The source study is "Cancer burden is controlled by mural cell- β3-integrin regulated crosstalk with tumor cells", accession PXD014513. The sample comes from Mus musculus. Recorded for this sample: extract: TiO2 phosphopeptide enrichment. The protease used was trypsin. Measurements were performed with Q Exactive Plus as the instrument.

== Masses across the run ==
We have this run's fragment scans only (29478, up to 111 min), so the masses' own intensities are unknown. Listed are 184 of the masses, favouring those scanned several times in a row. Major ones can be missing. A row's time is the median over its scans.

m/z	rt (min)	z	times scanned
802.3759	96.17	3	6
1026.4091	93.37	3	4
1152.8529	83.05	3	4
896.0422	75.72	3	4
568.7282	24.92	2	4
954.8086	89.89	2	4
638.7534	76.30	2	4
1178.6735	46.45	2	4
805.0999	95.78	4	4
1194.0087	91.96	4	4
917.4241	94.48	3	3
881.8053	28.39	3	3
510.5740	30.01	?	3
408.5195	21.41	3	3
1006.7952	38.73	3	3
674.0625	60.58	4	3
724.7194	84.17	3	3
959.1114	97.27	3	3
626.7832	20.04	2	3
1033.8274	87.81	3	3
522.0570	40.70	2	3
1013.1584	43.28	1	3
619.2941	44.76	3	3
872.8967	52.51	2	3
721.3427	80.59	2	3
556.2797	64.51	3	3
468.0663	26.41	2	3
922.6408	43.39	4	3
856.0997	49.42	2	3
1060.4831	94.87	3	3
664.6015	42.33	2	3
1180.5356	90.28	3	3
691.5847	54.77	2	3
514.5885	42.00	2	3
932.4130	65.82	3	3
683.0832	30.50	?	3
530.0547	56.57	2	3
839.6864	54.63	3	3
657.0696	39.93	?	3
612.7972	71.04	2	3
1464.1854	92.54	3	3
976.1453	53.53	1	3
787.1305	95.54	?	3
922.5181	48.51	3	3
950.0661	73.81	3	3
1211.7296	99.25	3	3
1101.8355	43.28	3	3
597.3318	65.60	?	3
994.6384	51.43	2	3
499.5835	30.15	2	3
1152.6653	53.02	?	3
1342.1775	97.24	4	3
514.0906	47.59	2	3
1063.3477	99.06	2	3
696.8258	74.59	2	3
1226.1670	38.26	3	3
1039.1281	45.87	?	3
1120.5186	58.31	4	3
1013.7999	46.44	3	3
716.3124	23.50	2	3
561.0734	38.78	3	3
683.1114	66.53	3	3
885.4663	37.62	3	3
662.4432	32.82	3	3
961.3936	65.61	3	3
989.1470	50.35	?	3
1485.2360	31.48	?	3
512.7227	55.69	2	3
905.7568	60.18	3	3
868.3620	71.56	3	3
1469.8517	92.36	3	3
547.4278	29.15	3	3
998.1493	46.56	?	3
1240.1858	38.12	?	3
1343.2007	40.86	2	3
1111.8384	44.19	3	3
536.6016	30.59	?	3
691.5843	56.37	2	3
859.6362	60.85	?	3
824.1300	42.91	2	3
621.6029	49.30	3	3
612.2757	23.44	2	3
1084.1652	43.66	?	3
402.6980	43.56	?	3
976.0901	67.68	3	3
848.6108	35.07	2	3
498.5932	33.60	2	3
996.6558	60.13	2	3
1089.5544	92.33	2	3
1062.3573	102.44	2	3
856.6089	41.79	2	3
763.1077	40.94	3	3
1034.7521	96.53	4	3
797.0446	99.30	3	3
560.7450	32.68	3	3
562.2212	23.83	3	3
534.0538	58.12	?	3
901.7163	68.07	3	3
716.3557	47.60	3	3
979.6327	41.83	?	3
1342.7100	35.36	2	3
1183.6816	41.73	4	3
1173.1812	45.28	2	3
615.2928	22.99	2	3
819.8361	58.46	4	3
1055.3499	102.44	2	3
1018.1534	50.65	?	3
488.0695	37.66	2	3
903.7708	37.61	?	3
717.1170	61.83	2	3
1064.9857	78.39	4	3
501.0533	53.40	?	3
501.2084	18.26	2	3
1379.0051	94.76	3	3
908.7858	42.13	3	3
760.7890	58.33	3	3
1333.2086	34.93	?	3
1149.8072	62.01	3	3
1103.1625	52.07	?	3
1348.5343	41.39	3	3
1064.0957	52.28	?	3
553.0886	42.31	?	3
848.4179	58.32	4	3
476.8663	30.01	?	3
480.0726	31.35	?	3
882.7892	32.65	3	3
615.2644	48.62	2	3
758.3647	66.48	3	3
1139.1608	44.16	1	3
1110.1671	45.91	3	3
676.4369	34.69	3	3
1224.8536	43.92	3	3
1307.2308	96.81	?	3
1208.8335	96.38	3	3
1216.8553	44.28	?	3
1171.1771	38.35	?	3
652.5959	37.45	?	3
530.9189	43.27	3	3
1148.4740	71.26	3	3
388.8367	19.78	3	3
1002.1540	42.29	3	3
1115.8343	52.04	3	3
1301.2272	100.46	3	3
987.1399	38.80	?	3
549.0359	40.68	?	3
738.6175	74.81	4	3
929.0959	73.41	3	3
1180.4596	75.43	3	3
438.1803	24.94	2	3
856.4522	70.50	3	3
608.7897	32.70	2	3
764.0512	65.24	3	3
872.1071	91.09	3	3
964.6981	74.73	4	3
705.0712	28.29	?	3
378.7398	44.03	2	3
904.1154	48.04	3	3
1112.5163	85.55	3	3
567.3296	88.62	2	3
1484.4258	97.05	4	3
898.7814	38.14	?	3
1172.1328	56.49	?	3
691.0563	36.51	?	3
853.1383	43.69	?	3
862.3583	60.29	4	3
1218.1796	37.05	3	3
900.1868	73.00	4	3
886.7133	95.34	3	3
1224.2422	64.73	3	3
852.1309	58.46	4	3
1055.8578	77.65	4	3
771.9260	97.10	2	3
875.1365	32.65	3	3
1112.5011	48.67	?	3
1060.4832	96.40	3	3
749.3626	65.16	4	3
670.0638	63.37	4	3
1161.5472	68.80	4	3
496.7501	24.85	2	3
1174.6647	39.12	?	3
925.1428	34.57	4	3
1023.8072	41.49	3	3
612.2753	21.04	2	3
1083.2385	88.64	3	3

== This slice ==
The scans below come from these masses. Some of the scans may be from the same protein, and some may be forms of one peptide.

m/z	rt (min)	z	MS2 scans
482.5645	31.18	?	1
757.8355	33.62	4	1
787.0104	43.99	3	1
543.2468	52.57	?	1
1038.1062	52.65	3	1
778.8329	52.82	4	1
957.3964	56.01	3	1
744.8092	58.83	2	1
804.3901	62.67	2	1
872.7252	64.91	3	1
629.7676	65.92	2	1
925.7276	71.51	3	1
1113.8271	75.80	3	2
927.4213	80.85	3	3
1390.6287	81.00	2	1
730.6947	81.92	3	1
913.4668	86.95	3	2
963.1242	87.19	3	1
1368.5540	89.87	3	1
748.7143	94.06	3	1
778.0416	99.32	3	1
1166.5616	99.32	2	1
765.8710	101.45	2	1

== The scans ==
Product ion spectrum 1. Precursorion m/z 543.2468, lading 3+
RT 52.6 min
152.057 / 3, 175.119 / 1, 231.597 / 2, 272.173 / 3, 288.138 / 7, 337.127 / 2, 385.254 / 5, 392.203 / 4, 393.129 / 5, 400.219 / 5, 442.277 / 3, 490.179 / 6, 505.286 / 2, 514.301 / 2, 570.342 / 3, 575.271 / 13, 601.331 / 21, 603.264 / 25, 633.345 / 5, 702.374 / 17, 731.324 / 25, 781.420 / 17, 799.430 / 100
Fragment ions:
- y1 +R, 175.119
- y2 +P, 272.173
- y3 +I, 385.254
- y4 +E, 514.301
- y5 +S, 601.331
- y6 +T, 702.374
- y7 +P, 799.430
- y7(2+), 400.219
- y7-H2O, 781.420
- b3-H3PO4, 393.129
- b4-H3PO4, 490.179
- b5-H3PO4, 603.264
- b6-H3PO4, 731.324
Top hit: S[Phospho]RS[Phospho]PLQPTSEIPR
Estimated probability: 0.99
Protein: E3 ubiquitin-protein ligase RLIM (Rlim, Q9WTV7)

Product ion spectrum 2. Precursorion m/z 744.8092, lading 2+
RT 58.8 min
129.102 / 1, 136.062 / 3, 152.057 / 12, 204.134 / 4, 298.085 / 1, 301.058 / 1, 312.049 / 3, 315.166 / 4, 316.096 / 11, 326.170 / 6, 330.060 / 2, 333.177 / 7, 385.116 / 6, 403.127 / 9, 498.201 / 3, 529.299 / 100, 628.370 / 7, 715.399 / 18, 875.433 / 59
Fragment ions:
- y2 +GK, 204.134
- y3 +E, 333.177
- y5 +PV, 529.299
- y6 +V, 628.370
- y7 +S, 715.399
- y8 +C[Carbamidomethyl], 875.433
- y1-H2O, 129.102
- y3-H2O, 315.166
- b3-H3PO4, 316.096
- b4-H3PO4, 403.127
- internal-PVE, 326.170
Top hit: S[Phospho]MDSLC[Carbamidomethyl]SVPVEGK
Estimated probability: 0.85
Competing matches: SMDS[Phospho]LC[Carbamidomethyl]SVPVEGK (0.15)
Protein: Rho GTPase-activating protein 31 (Arhgap31, A6X8Z5)

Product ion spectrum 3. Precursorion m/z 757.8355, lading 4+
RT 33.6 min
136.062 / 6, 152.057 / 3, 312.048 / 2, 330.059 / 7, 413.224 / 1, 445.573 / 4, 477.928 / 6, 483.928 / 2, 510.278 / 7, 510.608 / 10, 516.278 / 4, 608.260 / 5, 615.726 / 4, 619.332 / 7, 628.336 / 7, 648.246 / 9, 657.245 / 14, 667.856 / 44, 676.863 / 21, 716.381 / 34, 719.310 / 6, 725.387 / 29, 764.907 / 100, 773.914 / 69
Fragment ions:
- y11(2+), 628.336
- y12(2+) +P, 676.863
- y13(2+) +P, 725.387
- y13(3+), 483.928
- y14(2+) +P, 773.914
- y14(3+), 516.278
- y11-H2O(2+), 619.332
- y12-H2O(2+), 667.856
- y13-H2O(2+), 716.381
- y14-H2O(2+), 764.907
- b12-H3PO4(2+), 657.245
Top hit: [Gln->pyro-Glu]-QRS[Phospho]HSGTS[Phospho]PDNTAPPPPPPRPQPSHSR
Estimated probability: 0.20
Competing matches: [Gln->pyro-Glu]-QRSHS[Phospho]GTS[Phospho]PDNTAPPPPPPRPQPSHSR (0.15); [Gln->pyro-Glu]-QRSHSGT[Phospho]S[Phospho]PDNTAPPPPPPRPQPSHSR (0.05); none of these (0.60)
Protein: RalBP1-associated Eps domain-containing protein 1 (Reps1, O54916), if the peptide is right

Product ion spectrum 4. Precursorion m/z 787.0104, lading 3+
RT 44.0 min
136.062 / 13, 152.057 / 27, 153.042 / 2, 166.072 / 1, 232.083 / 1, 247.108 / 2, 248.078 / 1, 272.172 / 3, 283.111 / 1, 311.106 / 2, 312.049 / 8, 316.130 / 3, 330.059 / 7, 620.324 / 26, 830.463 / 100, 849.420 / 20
Fragment ions:
- y2 +PR, 272.172
- y5 +PNH, 620.324
- y7 +PL, 830.463
- y16(2+), 849.420
- b2 +M[Oxidation]Y, 311.106
- b2-CH4SO, 247.108
- a2, 283.111
Top hit: M[Oxidation]YS[Phospho]PSPSDGPASQQPLPNHPR
Estimated probability: 0.50
Competing matches: M[Oxidation]YSPS[Phospho]PSDGPASQQPLPNHPR (0.40); none of these (0.10)
Protein: Protein transport protein Sec16A (Sec16a, E9QAT4)

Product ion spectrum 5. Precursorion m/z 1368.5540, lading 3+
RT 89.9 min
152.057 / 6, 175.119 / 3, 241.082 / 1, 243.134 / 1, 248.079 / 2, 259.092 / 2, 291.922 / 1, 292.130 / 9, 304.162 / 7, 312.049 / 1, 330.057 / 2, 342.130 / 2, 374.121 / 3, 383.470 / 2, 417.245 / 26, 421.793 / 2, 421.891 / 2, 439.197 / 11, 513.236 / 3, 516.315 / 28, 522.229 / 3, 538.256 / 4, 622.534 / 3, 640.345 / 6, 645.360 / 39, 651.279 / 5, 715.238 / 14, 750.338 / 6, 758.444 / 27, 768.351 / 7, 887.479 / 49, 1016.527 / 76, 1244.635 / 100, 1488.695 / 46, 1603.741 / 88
Fragment ions:
- y1 +R, 175.119
- y2 +E, 304.162
- y3 +L, 417.245
- y4 +V, 516.315
- y5 +E, 645.360
- y6 +L, 758.444
- y7 +E, 887.479
- y8 +E, 1016.527
- y10 +DL, 1244.635
- y12 +DE, 1488.695
- y13 +D, 1603.741
- b2 +YQ, 292.130
- b3 +F, 439.197
- b6 +VTE, 768.351
- b6-H2O, 750.338
- internal-EE-H2O, 241.082
- internal-LE, 243.134
- internal-EE, 259.092
- internal-PED, 342.130
- internal-EDE, 374.121
- internal-PEDEED, 715.238
Top hit: YQFVTEPEDEEDEEDEEEEEDDEDLEELEVLER
Estimated probability: 0.90
Protein: Reticulon-4 (Rtn4, Q99P72)

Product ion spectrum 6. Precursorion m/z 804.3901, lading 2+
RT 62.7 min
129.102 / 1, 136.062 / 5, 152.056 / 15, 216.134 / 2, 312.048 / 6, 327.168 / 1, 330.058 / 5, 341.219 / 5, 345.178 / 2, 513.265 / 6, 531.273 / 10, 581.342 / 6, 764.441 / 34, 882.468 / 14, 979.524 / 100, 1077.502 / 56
Fragment ions:
- y3 +PPK, 341.219
- y9, 1077.502
- b2 +SK, 216.134
- b3 +E, 345.178
- b5 +SV, 531.273
- y1-H2O, 129.102
- y8-H3PO4, 882.468
- y9-H3PO4, 979.524
- b3-H2O, 327.168
- b5-H2O, 513.265
Top hit: SKESVPDFPLS[Phospho]PPK
Estimated probability: 0.90
Protein: Stathmin (Stmn1, P54227)

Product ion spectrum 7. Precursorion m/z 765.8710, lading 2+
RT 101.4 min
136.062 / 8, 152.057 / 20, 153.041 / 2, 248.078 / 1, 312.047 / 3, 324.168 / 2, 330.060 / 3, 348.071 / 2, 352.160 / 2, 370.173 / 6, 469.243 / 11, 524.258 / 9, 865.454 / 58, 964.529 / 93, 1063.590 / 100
Fragment ions:
- y3 +YWR, 524.258
- y6 +DLL, 865.454
- y7 +V, 964.529
- y8 +V, 1063.590
- b5-H3PO4, 370.173
- b6-H3PO4, 469.243
Top hit: GSGS[Phospho]VVVDLLYWR
Estimated probability: 0.55
Competing matches: GS[Phospho]GSVVVDLLYWR (0.35)
Protein: a variant or close relative of Reticulon-4 (Rtn4, Q99P72)

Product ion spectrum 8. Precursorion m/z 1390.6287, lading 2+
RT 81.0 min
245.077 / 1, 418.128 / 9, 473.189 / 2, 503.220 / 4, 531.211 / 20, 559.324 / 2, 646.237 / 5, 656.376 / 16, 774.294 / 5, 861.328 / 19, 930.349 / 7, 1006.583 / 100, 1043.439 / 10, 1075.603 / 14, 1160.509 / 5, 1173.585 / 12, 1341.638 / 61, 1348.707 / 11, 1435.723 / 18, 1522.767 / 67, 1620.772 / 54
Fragment ions:
- y5, 559.324
- y6 +P, 656.376
- y9 +PPR, 1006.583
- y10 +S[Phospho], 1173.585
- b3 +[Acetyl]-MED, 418.128
- b4 +I, 531.211
- b5 +D, 646.237
- b6 +Q, 774.294
- b7 +S, 861.328
- b10 +SLV, 1160.509
- y10-H3PO4, 1075.603
- y13-H3PO4, 1348.707
- y14-H3PO4, 1435.723
- y15-H3PO4, 1522.767
- b8-H2O, 930.349
- b9-H2O, 1043.439
- a4, 503.220
- parent-H3PO4(2+), 1341.638
- internal-ED, 245.077
- internal-EDID, 473.189
Top hit: [Acetyl]-MEDIDQSSLVSSSADS[Phospho]PPRPPPAFK
Estimated probability: 0.99
Protein: Reticulon-4 (Rtn4, Q99P72)

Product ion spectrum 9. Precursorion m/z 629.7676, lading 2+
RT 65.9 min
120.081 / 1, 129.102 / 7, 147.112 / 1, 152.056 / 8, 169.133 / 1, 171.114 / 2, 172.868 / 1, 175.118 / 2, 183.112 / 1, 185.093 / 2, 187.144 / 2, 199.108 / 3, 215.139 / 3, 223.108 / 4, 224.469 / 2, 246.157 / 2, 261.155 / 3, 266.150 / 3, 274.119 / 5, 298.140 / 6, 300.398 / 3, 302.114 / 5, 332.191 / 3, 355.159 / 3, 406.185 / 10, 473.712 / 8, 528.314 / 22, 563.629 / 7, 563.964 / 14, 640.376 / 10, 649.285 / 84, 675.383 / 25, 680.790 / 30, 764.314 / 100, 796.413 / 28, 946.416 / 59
Fragment ions:
- y1 +R, 175.118
- y2 +A, 246.157
- y3 +C[Carbamidomethyl], 406.185
- y5 +GW, 649.285
- y6 +D, 764.314
- b2 +LT, 215.139
- y8-H3PO4, 946.416
- y8-H3PO4(2+), 473.712
- a2, 187.144
Top hit: LTS[Phospho]LDGWC[Carbamidomethyl]AR
Estimated probability: 0.99
Protein: Tonsoku-like protein (Tonsl, Q6NZL6)

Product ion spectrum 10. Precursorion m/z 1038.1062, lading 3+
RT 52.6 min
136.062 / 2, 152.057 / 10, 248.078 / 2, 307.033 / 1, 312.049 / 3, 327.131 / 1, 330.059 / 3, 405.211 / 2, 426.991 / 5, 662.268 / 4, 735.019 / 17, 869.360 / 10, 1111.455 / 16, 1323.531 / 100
Fragment ions:
- y3 +ETR, 405.211
- y9, 1111.455
- y11 +PD, 1323.531
- y11(2+), 662.268
- y15(2+), 869.360
- b3-H3PO4, 327.131
Top hit: S[Phospho]QEMVHLVNKEPSETPDQC[Carbamidomethyl]MTADETR
Estimated probability: 0.55
Competing matches: none of these (0.45)
Protein: CD44 antigen (Cd44, P15379), if the peptide is right

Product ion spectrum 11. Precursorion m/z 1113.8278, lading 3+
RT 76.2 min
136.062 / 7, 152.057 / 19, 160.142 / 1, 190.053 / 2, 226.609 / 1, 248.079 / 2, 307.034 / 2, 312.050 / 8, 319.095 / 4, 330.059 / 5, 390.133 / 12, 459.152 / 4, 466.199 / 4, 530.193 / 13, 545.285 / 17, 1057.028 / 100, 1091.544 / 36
Fragment ions:
- y19(2+), 1057.028
- b1 +[Acetyl]-M[Oxidation], 190.053
- b2 +E, 319.095
- b3 +A, 390.133
- y20-H3PO4(2+), 1091.544
- b4-H2O, 459.152
- b5-H2O, 530.193
Top hit: [Acetyl]-M[Oxidation]EASAAEQPSS[Phospho]PPPPLGDHC[Carbamidomethyl]IHDGDFVVLK
Estimated probability: 0.45
Competing matches: [Acetyl]-M[Oxidation]EAS[Phospho]AAEQPSSPPPPLGDHC[Carbamidomethyl]IHDGDFVVLK (0.10); none of these (0.45)
Protein: tRNA (adenine(58)-N(1))-methyltransferase non-catalytic subunit TRM6 (Trmt6, Q8CE96), if the peptide is right

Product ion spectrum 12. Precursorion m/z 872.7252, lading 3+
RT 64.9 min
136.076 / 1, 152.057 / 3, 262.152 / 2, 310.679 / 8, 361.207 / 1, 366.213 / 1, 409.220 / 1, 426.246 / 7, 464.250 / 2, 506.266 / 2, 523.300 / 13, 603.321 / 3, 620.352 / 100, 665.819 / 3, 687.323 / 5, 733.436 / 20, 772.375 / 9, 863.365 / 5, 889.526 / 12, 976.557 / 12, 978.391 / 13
Fragment ions:
- y4, 426.246
- y5 +P, 523.300
- y5(2+), 262.152
- y6 +P, 620.352
- y6(2+), 310.679
- y7 +I, 733.436
- y9 +GV, 889.526
- y10 +S, 976.557
- b5, 506.266
- y4-NH3, 409.220
- y6-NH3, 603.321
- immonium Y, 136.076
Top hit: LAASYSS[Phospho]DSENQGSYSGVIPPPPGR
Estimated probability: 0.20
Competing matches: LAASYSSDS[Phospho]ENQGSYSGVIPPPPGR (0.20); LAASYSSDSENQGS[Phospho]YSGVIPPPPGR (0.20); LAASYS[Phospho]SDSENQGSYSGVIPPPPGR (0.20); none of these (0.20)
Protein: RalBP1-associated Eps domain-containing protein 1 (Reps1, O54916), if the peptide is right

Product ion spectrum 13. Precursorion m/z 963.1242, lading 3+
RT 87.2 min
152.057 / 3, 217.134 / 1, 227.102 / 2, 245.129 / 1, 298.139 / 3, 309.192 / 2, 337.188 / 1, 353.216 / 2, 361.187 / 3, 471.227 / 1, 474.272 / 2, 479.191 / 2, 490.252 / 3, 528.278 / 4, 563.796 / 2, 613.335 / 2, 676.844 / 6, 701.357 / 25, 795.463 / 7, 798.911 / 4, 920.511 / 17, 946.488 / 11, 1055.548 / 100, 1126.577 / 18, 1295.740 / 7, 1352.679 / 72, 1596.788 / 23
Fragment ions:
- y7, 701.357
- y11, 1055.548
- y11(2+), 528.278
- y12 +A, 1126.577
- y12(2+), 563.796
- y14 +PE, 1352.679
- y14(2+), 676.844
- y16 +PF, 1596.788
- y16(2+), 798.911
- b4, 479.191
- internal-PF-CO, 217.134
- internal-PE, 227.102
- internal-PF, 245.129
- internal-PEA, 298.139
- internal-PFPE, 471.227
Top hit: TS[Phospho]PIPESSPAPFPFPEAPGSLPSSSAPR
Estimated probability: 0.50
Competing matches: none of these (0.50)
Protein: Rho GTPase-activating protein 31 (Arhgap31, A6X8Z5), if the peptide is right

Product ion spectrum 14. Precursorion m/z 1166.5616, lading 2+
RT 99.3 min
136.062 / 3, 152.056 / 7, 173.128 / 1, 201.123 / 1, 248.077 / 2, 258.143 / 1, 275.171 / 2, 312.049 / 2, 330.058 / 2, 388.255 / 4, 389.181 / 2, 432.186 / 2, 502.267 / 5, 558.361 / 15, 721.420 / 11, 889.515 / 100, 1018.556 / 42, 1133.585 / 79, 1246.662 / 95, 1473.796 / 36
Fragment ions:
- y2 +QK, 275.171
- y3 +I, 388.255
- y5 +GL, 558.361
- y6 +Y, 721.420
- y8 +PA, 889.515
- y9 +E, 1018.556
- y10 +D, 1133.585
- y11 +L, 1246.662
- y13 +NL, 1473.796
- b2 +SL, 201.123
- y2-NH3, 258.143
- a2, 173.128
- internal-PAYG, 389.181
- internal-PAYGL, 502.267
Top hit: SLSQS[Phospho]FENLLDEPAYGLIQK
Estimated probability: 0.55
Competing matches: SLS[Phospho]QSFENLLDEPAYGLIQK (0.40)
Protein: TBC1 domain family member 15 (Tbc1d15, Q9CXF4)

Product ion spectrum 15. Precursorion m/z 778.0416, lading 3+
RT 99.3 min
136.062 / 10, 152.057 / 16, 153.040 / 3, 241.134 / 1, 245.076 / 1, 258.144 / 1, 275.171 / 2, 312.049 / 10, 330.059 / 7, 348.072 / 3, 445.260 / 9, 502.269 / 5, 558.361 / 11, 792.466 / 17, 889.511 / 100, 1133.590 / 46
Fragment ions:
- y2 +QK, 275.171
- y5 +GLI, 558.361
- y7 +AY, 792.466
- y8 +P, 889.511
- y8(2+), 445.260
- y10 +DE, 1133.590
- y2-NH3, 258.144
- internal-DE, 245.076
- internal-PAYGL, 502.269
Top hit: S[Phospho]LSQSFENLLDEPAYGLIQK
Estimated probability: 0.35
Competing matches: SLSQS[Phospho]FENLLDEPAYGLIQK (0.30); SLS[Phospho]QSFENLLDEPAYGLIQK (0.25)
Protein: TBC1 domain family member 15 (Tbc1d15, Q9CXF4)

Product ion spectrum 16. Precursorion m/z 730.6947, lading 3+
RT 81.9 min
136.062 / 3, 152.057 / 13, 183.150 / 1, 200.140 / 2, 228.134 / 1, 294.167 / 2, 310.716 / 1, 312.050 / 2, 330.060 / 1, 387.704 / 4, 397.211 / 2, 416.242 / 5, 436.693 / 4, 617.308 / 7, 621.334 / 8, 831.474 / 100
Fragment ions:
- y5, 621.334
- y7 +PI, 831.474
- y7(2+), 416.242
- b2 +HR, 294.167
- b7(2+), 436.693
- b7-H3PO4(2+), 387.704
- internal-LN-CO, 200.140
- internal-LN, 228.134
- internal-PIAD, 397.211
Top hit: HRPS[Phospho]SLNLDSATPIADLFR
Estimated probability: 0.30
Competing matches: HRPSS[Phospho]LNLDSATPIADLFR (0.30); none of these (0.40)
Protein: Rho GTPase-activating protein 31 (Arhgap31, A6X8Z5), if the peptide is right

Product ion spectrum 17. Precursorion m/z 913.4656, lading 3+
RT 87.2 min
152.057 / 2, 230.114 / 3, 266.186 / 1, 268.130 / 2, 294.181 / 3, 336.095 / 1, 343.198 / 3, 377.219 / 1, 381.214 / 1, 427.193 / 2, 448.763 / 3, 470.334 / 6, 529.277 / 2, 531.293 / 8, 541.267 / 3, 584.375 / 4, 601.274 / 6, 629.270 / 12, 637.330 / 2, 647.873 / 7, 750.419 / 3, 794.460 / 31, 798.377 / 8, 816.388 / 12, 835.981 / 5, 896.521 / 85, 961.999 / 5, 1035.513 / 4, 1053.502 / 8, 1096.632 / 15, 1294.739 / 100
Fragment ions:
- y4, 470.334
- y5 +N, 584.375
- y8 +PSQ, 896.521
- y8(2+), 448.763
- y10 +SL, 1096.632
- y12 +PT, 1294.739
- y12(2+), 647.873
- y15(2+) +PPV, 794.460
- y18(2+) +PGT[Phospho], 961.999
- b2 +TQ, 230.114
- b3 +L, 343.198
- b4 +W, 529.277
- b7 +ASE, 816.388
- y16-H3PO4(2+), 835.981
- b7-H2O, 798.377
- b10-H3PO4, 1053.502
- internal-PPV, 294.181
- internal-PGT[Phospho], 336.095
- internal-PSQN, 427.193
- internal-PGT[Phospho]PPV, 629.270
- internal-PSQNPI, 637.330
Top hit: TQLWASEPGT[Phospho]PPVPTSLPSQNPILK
Estimated probability: 0.90
Protein: Serrate RNA effector molecule homolog (Srrt, Q99MR6)

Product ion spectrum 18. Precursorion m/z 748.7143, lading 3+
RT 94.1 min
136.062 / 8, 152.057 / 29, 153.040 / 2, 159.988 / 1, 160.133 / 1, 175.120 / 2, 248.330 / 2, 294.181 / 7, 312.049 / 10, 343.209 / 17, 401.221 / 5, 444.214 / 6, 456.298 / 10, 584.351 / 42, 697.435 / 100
Fragment ions:
- y1 +R, 175.120
- y3 +PA, 343.209
- y4 +L, 456.298
- y5 +Q, 584.351
- y6 +L, 697.435
- b3-H3PO4, 294.181
Top hit: T[Phospho]PLTQDPASITDNLLQLPAR
Estimated probability: 0.65
Competing matches: TPLTQDPAS[Phospho]ITDNLLQLPAR (0.10); TPLTQDPASIT[Phospho]DNLLQLPAR (0.05); none of these (0.20)
Protein: Splicing factor ESS-2 homolog (Ess2, O70279)

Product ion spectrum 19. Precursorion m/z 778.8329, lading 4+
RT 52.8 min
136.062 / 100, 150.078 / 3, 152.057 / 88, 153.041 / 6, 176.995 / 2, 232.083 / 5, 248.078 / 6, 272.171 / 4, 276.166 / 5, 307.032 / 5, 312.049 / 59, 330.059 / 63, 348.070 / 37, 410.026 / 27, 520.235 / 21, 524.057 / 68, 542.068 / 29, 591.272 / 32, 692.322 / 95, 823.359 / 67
Fragment ions:
- y2 +TR, 276.166
- y4 +DE, 520.235
- y5 +A, 591.272
- y6 +T, 692.322
- y7 +M, 823.359
Top hit: S[Phospho]QEMVHLVNKEPSETPDQC[Carbamidomethyl]MTADETR
Estimated probability: 0.45
Competing matches: SQEMVHLVNKEPSET[Phospho]PDQC[Carbamidomethyl]MTADETR (0.10); none of these (0.45)
Protein: CD44 antigen (Cd44, P15379), if the peptide is right

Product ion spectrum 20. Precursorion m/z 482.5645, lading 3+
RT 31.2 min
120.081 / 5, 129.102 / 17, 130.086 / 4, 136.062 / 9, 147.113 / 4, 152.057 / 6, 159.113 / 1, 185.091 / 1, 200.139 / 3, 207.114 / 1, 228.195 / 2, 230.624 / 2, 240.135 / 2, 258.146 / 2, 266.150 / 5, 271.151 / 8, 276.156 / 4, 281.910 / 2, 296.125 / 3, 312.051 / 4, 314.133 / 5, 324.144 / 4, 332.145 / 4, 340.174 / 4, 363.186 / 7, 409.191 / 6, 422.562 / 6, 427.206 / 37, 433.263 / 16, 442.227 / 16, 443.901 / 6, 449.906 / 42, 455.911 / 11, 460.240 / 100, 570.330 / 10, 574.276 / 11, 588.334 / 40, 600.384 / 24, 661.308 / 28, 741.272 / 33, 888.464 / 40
Fragment ions:
- y1 +K, 147.113
- y2 +E, 276.156
- y3 +S, 363.186
- y4 +P, 460.240
- y4(2+), 230.624
- y5 +K, 588.334
- b2 +RN, 271.151
- y1-H2O, 129.102
- y1-NH3, 130.086
- y2-H2O, 258.146
- y4-H2O, 442.227
- y5-H2O, 570.330
- b3-H3PO4, 340.174
- b4-H3PO4, 427.206
- b5-H3PO4, 574.276
- b6-H3PO4, 661.308
- b6-H2O, 741.272
- b8-H3PO4, 888.464
- parent-H3PO4(3+), 449.906
- internal-PS, 185.091
- internal-PSE-H2O, 296.125
- internal-PSE, 314.133
- immonium F, 120.081
Top hit: RNS[Phospho]SFSVKPSEK
Estimated probability: 0.60
Competing matches: RNSS[Phospho]FSVKPSEK (0.40)
Protein: DENN domain containing 4A (Dennd4a, E9Q8V6)

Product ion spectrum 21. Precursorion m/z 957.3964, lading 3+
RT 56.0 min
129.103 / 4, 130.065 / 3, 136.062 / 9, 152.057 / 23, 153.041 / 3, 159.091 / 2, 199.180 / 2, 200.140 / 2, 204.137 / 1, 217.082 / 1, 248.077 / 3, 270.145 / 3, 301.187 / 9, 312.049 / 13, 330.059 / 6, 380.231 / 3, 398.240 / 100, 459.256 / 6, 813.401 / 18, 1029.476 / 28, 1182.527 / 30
Fragment ions:
- y2 +GK, 204.137
- y3 +P, 301.187
- y4 +P, 398.240
- y8, 813.401
- y10 +SE, 1029.476
- y1-H2O, 129.103
- y4-H2O, 380.231
- internal-AK, 200.140
- internal-SE, 217.082
- immonium W, 159.091
Top hit: SAAKPEDNWGWSDS[Phospho]ETSEESAQPPGK
Estimated probability: 0.20
Competing matches: SAAKPEDNWGWS[Phospho]DSETSEESAQPPGK (0.20); S[Phospho]AAKPEDNWGWSDSETSEESAQPPGK (0.10); none of these (0.50)
Protein: Cilium assembly protein DZIP1L (Dzip1l, Q499E4), if the peptide is right

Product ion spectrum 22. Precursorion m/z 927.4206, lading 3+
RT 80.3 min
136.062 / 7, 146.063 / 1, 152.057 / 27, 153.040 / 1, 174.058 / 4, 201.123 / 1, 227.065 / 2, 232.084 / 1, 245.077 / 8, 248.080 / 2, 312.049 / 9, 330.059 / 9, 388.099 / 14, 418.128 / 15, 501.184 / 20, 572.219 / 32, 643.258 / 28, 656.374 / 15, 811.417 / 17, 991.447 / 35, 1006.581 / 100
Fragment ions:
- y6, 656.374
- y9 +PPR, 1006.581
- b1 +[Acetyl]-M, 174.058
- b3 +ED, 418.128
- y16-H3PO4(2+), 811.417
- a1, 146.063
- internal-SL, 201.123
- internal-ED-H2O, 227.065
- internal-ED, 245.077
Top hit: [Acetyl]-MEDIDQSSLVSSSADS[Phospho]PPRPPPAFK
Estimated probability: 0.30
Competing matches: [Acetyl]-MEDIDQSSLVS[Phospho]SSADSPPRPPPAFK (0.10); [Acetyl]-MEDIDQSSLVSSS[Phospho]ADSPPRPPPAFK (0.05); [Acetyl]-MEDIDQSSLVSS[Phospho]SADSPPRPPPAFK (0.05); none of these (0.50)
Protein: Reticulon-4 (Rtn4, Q99P72), if the peptide is right

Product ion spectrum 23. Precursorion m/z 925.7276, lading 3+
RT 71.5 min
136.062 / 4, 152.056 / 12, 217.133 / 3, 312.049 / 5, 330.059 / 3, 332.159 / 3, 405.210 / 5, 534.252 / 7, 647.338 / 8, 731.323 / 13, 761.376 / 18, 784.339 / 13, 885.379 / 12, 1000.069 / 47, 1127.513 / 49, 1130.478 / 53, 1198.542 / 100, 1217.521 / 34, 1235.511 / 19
Fragment ions:
- y3 +TER, 405.210
- y4 +E, 534.252
- y5 +L, 647.338
- y6 +N, 761.376
- b7, 784.339
- b8 +T, 885.379
- b10 +LE, 1127.513
- b11 +A, 1198.542
- internal-PFS, 332.159
Top hit: TTGNSHWTLEAPFSSS[Phospho]C[Carbamidomethyl]ANLETER
Estimated probability: 0.35
Competing matches: TTGNSHWTLEAPFSS[Phospho]SC[Carbamidomethyl]ANLETER (0.30); TTGNSHWTLEAPFS[Phospho]SSC[Carbamidomethyl]ANLETER (0.25)
Protein: Rho GTPase-activating protein 31 (Arhgap31, A6X8Z5)

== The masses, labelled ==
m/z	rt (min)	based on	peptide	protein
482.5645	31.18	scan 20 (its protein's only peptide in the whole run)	RNS[Phospho]SFSVKPSEK (site uncertain)	Dennd4a (rests on one peptide)
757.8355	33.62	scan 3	[Gln->pyro-Glu]-QRS[Phospho]HSGTS[Phospho]PDNTAPPPPPPRPQPSHSR (only a guess)	Reps1, if the peptide is right
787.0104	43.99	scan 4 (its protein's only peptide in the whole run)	M[Oxidation]YS[Phospho]PSPSDGPASQQPLPNHPR (site uncertain)	Sec16a (rests on one peptide)
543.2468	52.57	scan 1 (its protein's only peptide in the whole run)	S[Phospho]RS[Phospho]PLQPTSEIPR	Rlim (rests on one peptide)
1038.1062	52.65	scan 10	S[Phospho]QEMVHLVNKEPSETPDQC[Carbamidomethyl]MTADETR (uncertain)	Cd44, if the peptide is right
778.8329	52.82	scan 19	S[Phospho]QEMVHLVNKEPSETPDQC[Carbamidomethyl]MTADETR (only a guess)	Cd44, if the peptide is right
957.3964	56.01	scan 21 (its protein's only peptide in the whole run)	SAAKPEDNWGWSDS[Phospho]ETSEESAQPPGK (only a guess)	Dzip1l, if the peptide is right (rests on one peptide)
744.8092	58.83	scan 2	S[Phospho]MDSLC[Carbamidomethyl]SVPVEGK (site uncertain)	Arhgap31
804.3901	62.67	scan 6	SKESVPDFPLS[Phospho]PPK	Stmn1
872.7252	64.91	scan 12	LAASYSS[Phospho]DSENQGSYSGVIPPPPGR (only a guess)	Reps1, if the peptide is right
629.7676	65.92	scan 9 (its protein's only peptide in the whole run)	LTS[Phospho]LDGWC[Carbamidomethyl]AR	Tonsl (rests on one peptide)
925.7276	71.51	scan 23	TTGNSHWTLEAPFSSS[Phospho]C[Carbamidomethyl]ANLETER (site uncertain)	Arhgap31
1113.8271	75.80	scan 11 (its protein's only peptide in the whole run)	[Acetyl]-M[Oxidation]EASAAEQPSS[Phospho]PPPPLGDHC[Carbamidomethyl]IHDGDFVVLK (only a guess)	Trmt6, if the peptide is right (rests on one peptide)
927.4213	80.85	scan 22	[Acetyl]-MEDIDQSSLVSSSADS[Phospho]PPRPPPAFK (only a guess)	Rtn4, if the peptide is right
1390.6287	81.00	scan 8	[Acetyl]-MEDIDQSSLVSSSADS[Phospho]PPRPPPAFK	Rtn4
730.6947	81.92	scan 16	HRPS[Phospho]SLNLDSATPIADLFR (only a guess)	Arhgap31, if the peptide is right
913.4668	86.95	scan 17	TQLWASEPGT[Phospho]PPVPTSLPSQNPILK	Srrt
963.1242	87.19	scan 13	TS[Phospho]PIPESSPAPFPFPEAPGSLPSSSAPR (uncertain)	Arhgap31, if the peptide is right
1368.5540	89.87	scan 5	YQFVTEPEDEEDEEDEEEEEDDEDLEELEVLER	Rtn4
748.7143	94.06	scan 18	T[Phospho]PLTQDPASITDNLLQLPAR (site uncertain)	Ess2
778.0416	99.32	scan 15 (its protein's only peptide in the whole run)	S[Phospho]LSQSFENLLDEPAYGLIQK (site uncertain)	Tbc1d15 (rests on one peptide)
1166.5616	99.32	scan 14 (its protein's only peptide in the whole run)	SLSQS[Phospho]FENLLDEPAYGLIQK (site uncertain)	Tbc1d15 (rests on one peptide)
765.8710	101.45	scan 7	GSGS[Phospho]VVVDLLYWR (site uncertain)	a variant or close relative of Rtn4

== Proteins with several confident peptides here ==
- Scans 2 and 23: 2 peptides of Rho GTPase-activating protein 31 (Arhgap31, A6X8Z5). These scans cover residues 343-355 and 946-969 of its 1425 residues. Scans 13 and 16 may belong here too.
- Scans 5, 7 and 8: 3 peptides of Reticulon-4 (Rtn4, Q99P72) or of its close relatives. Scan 22 may belong here too.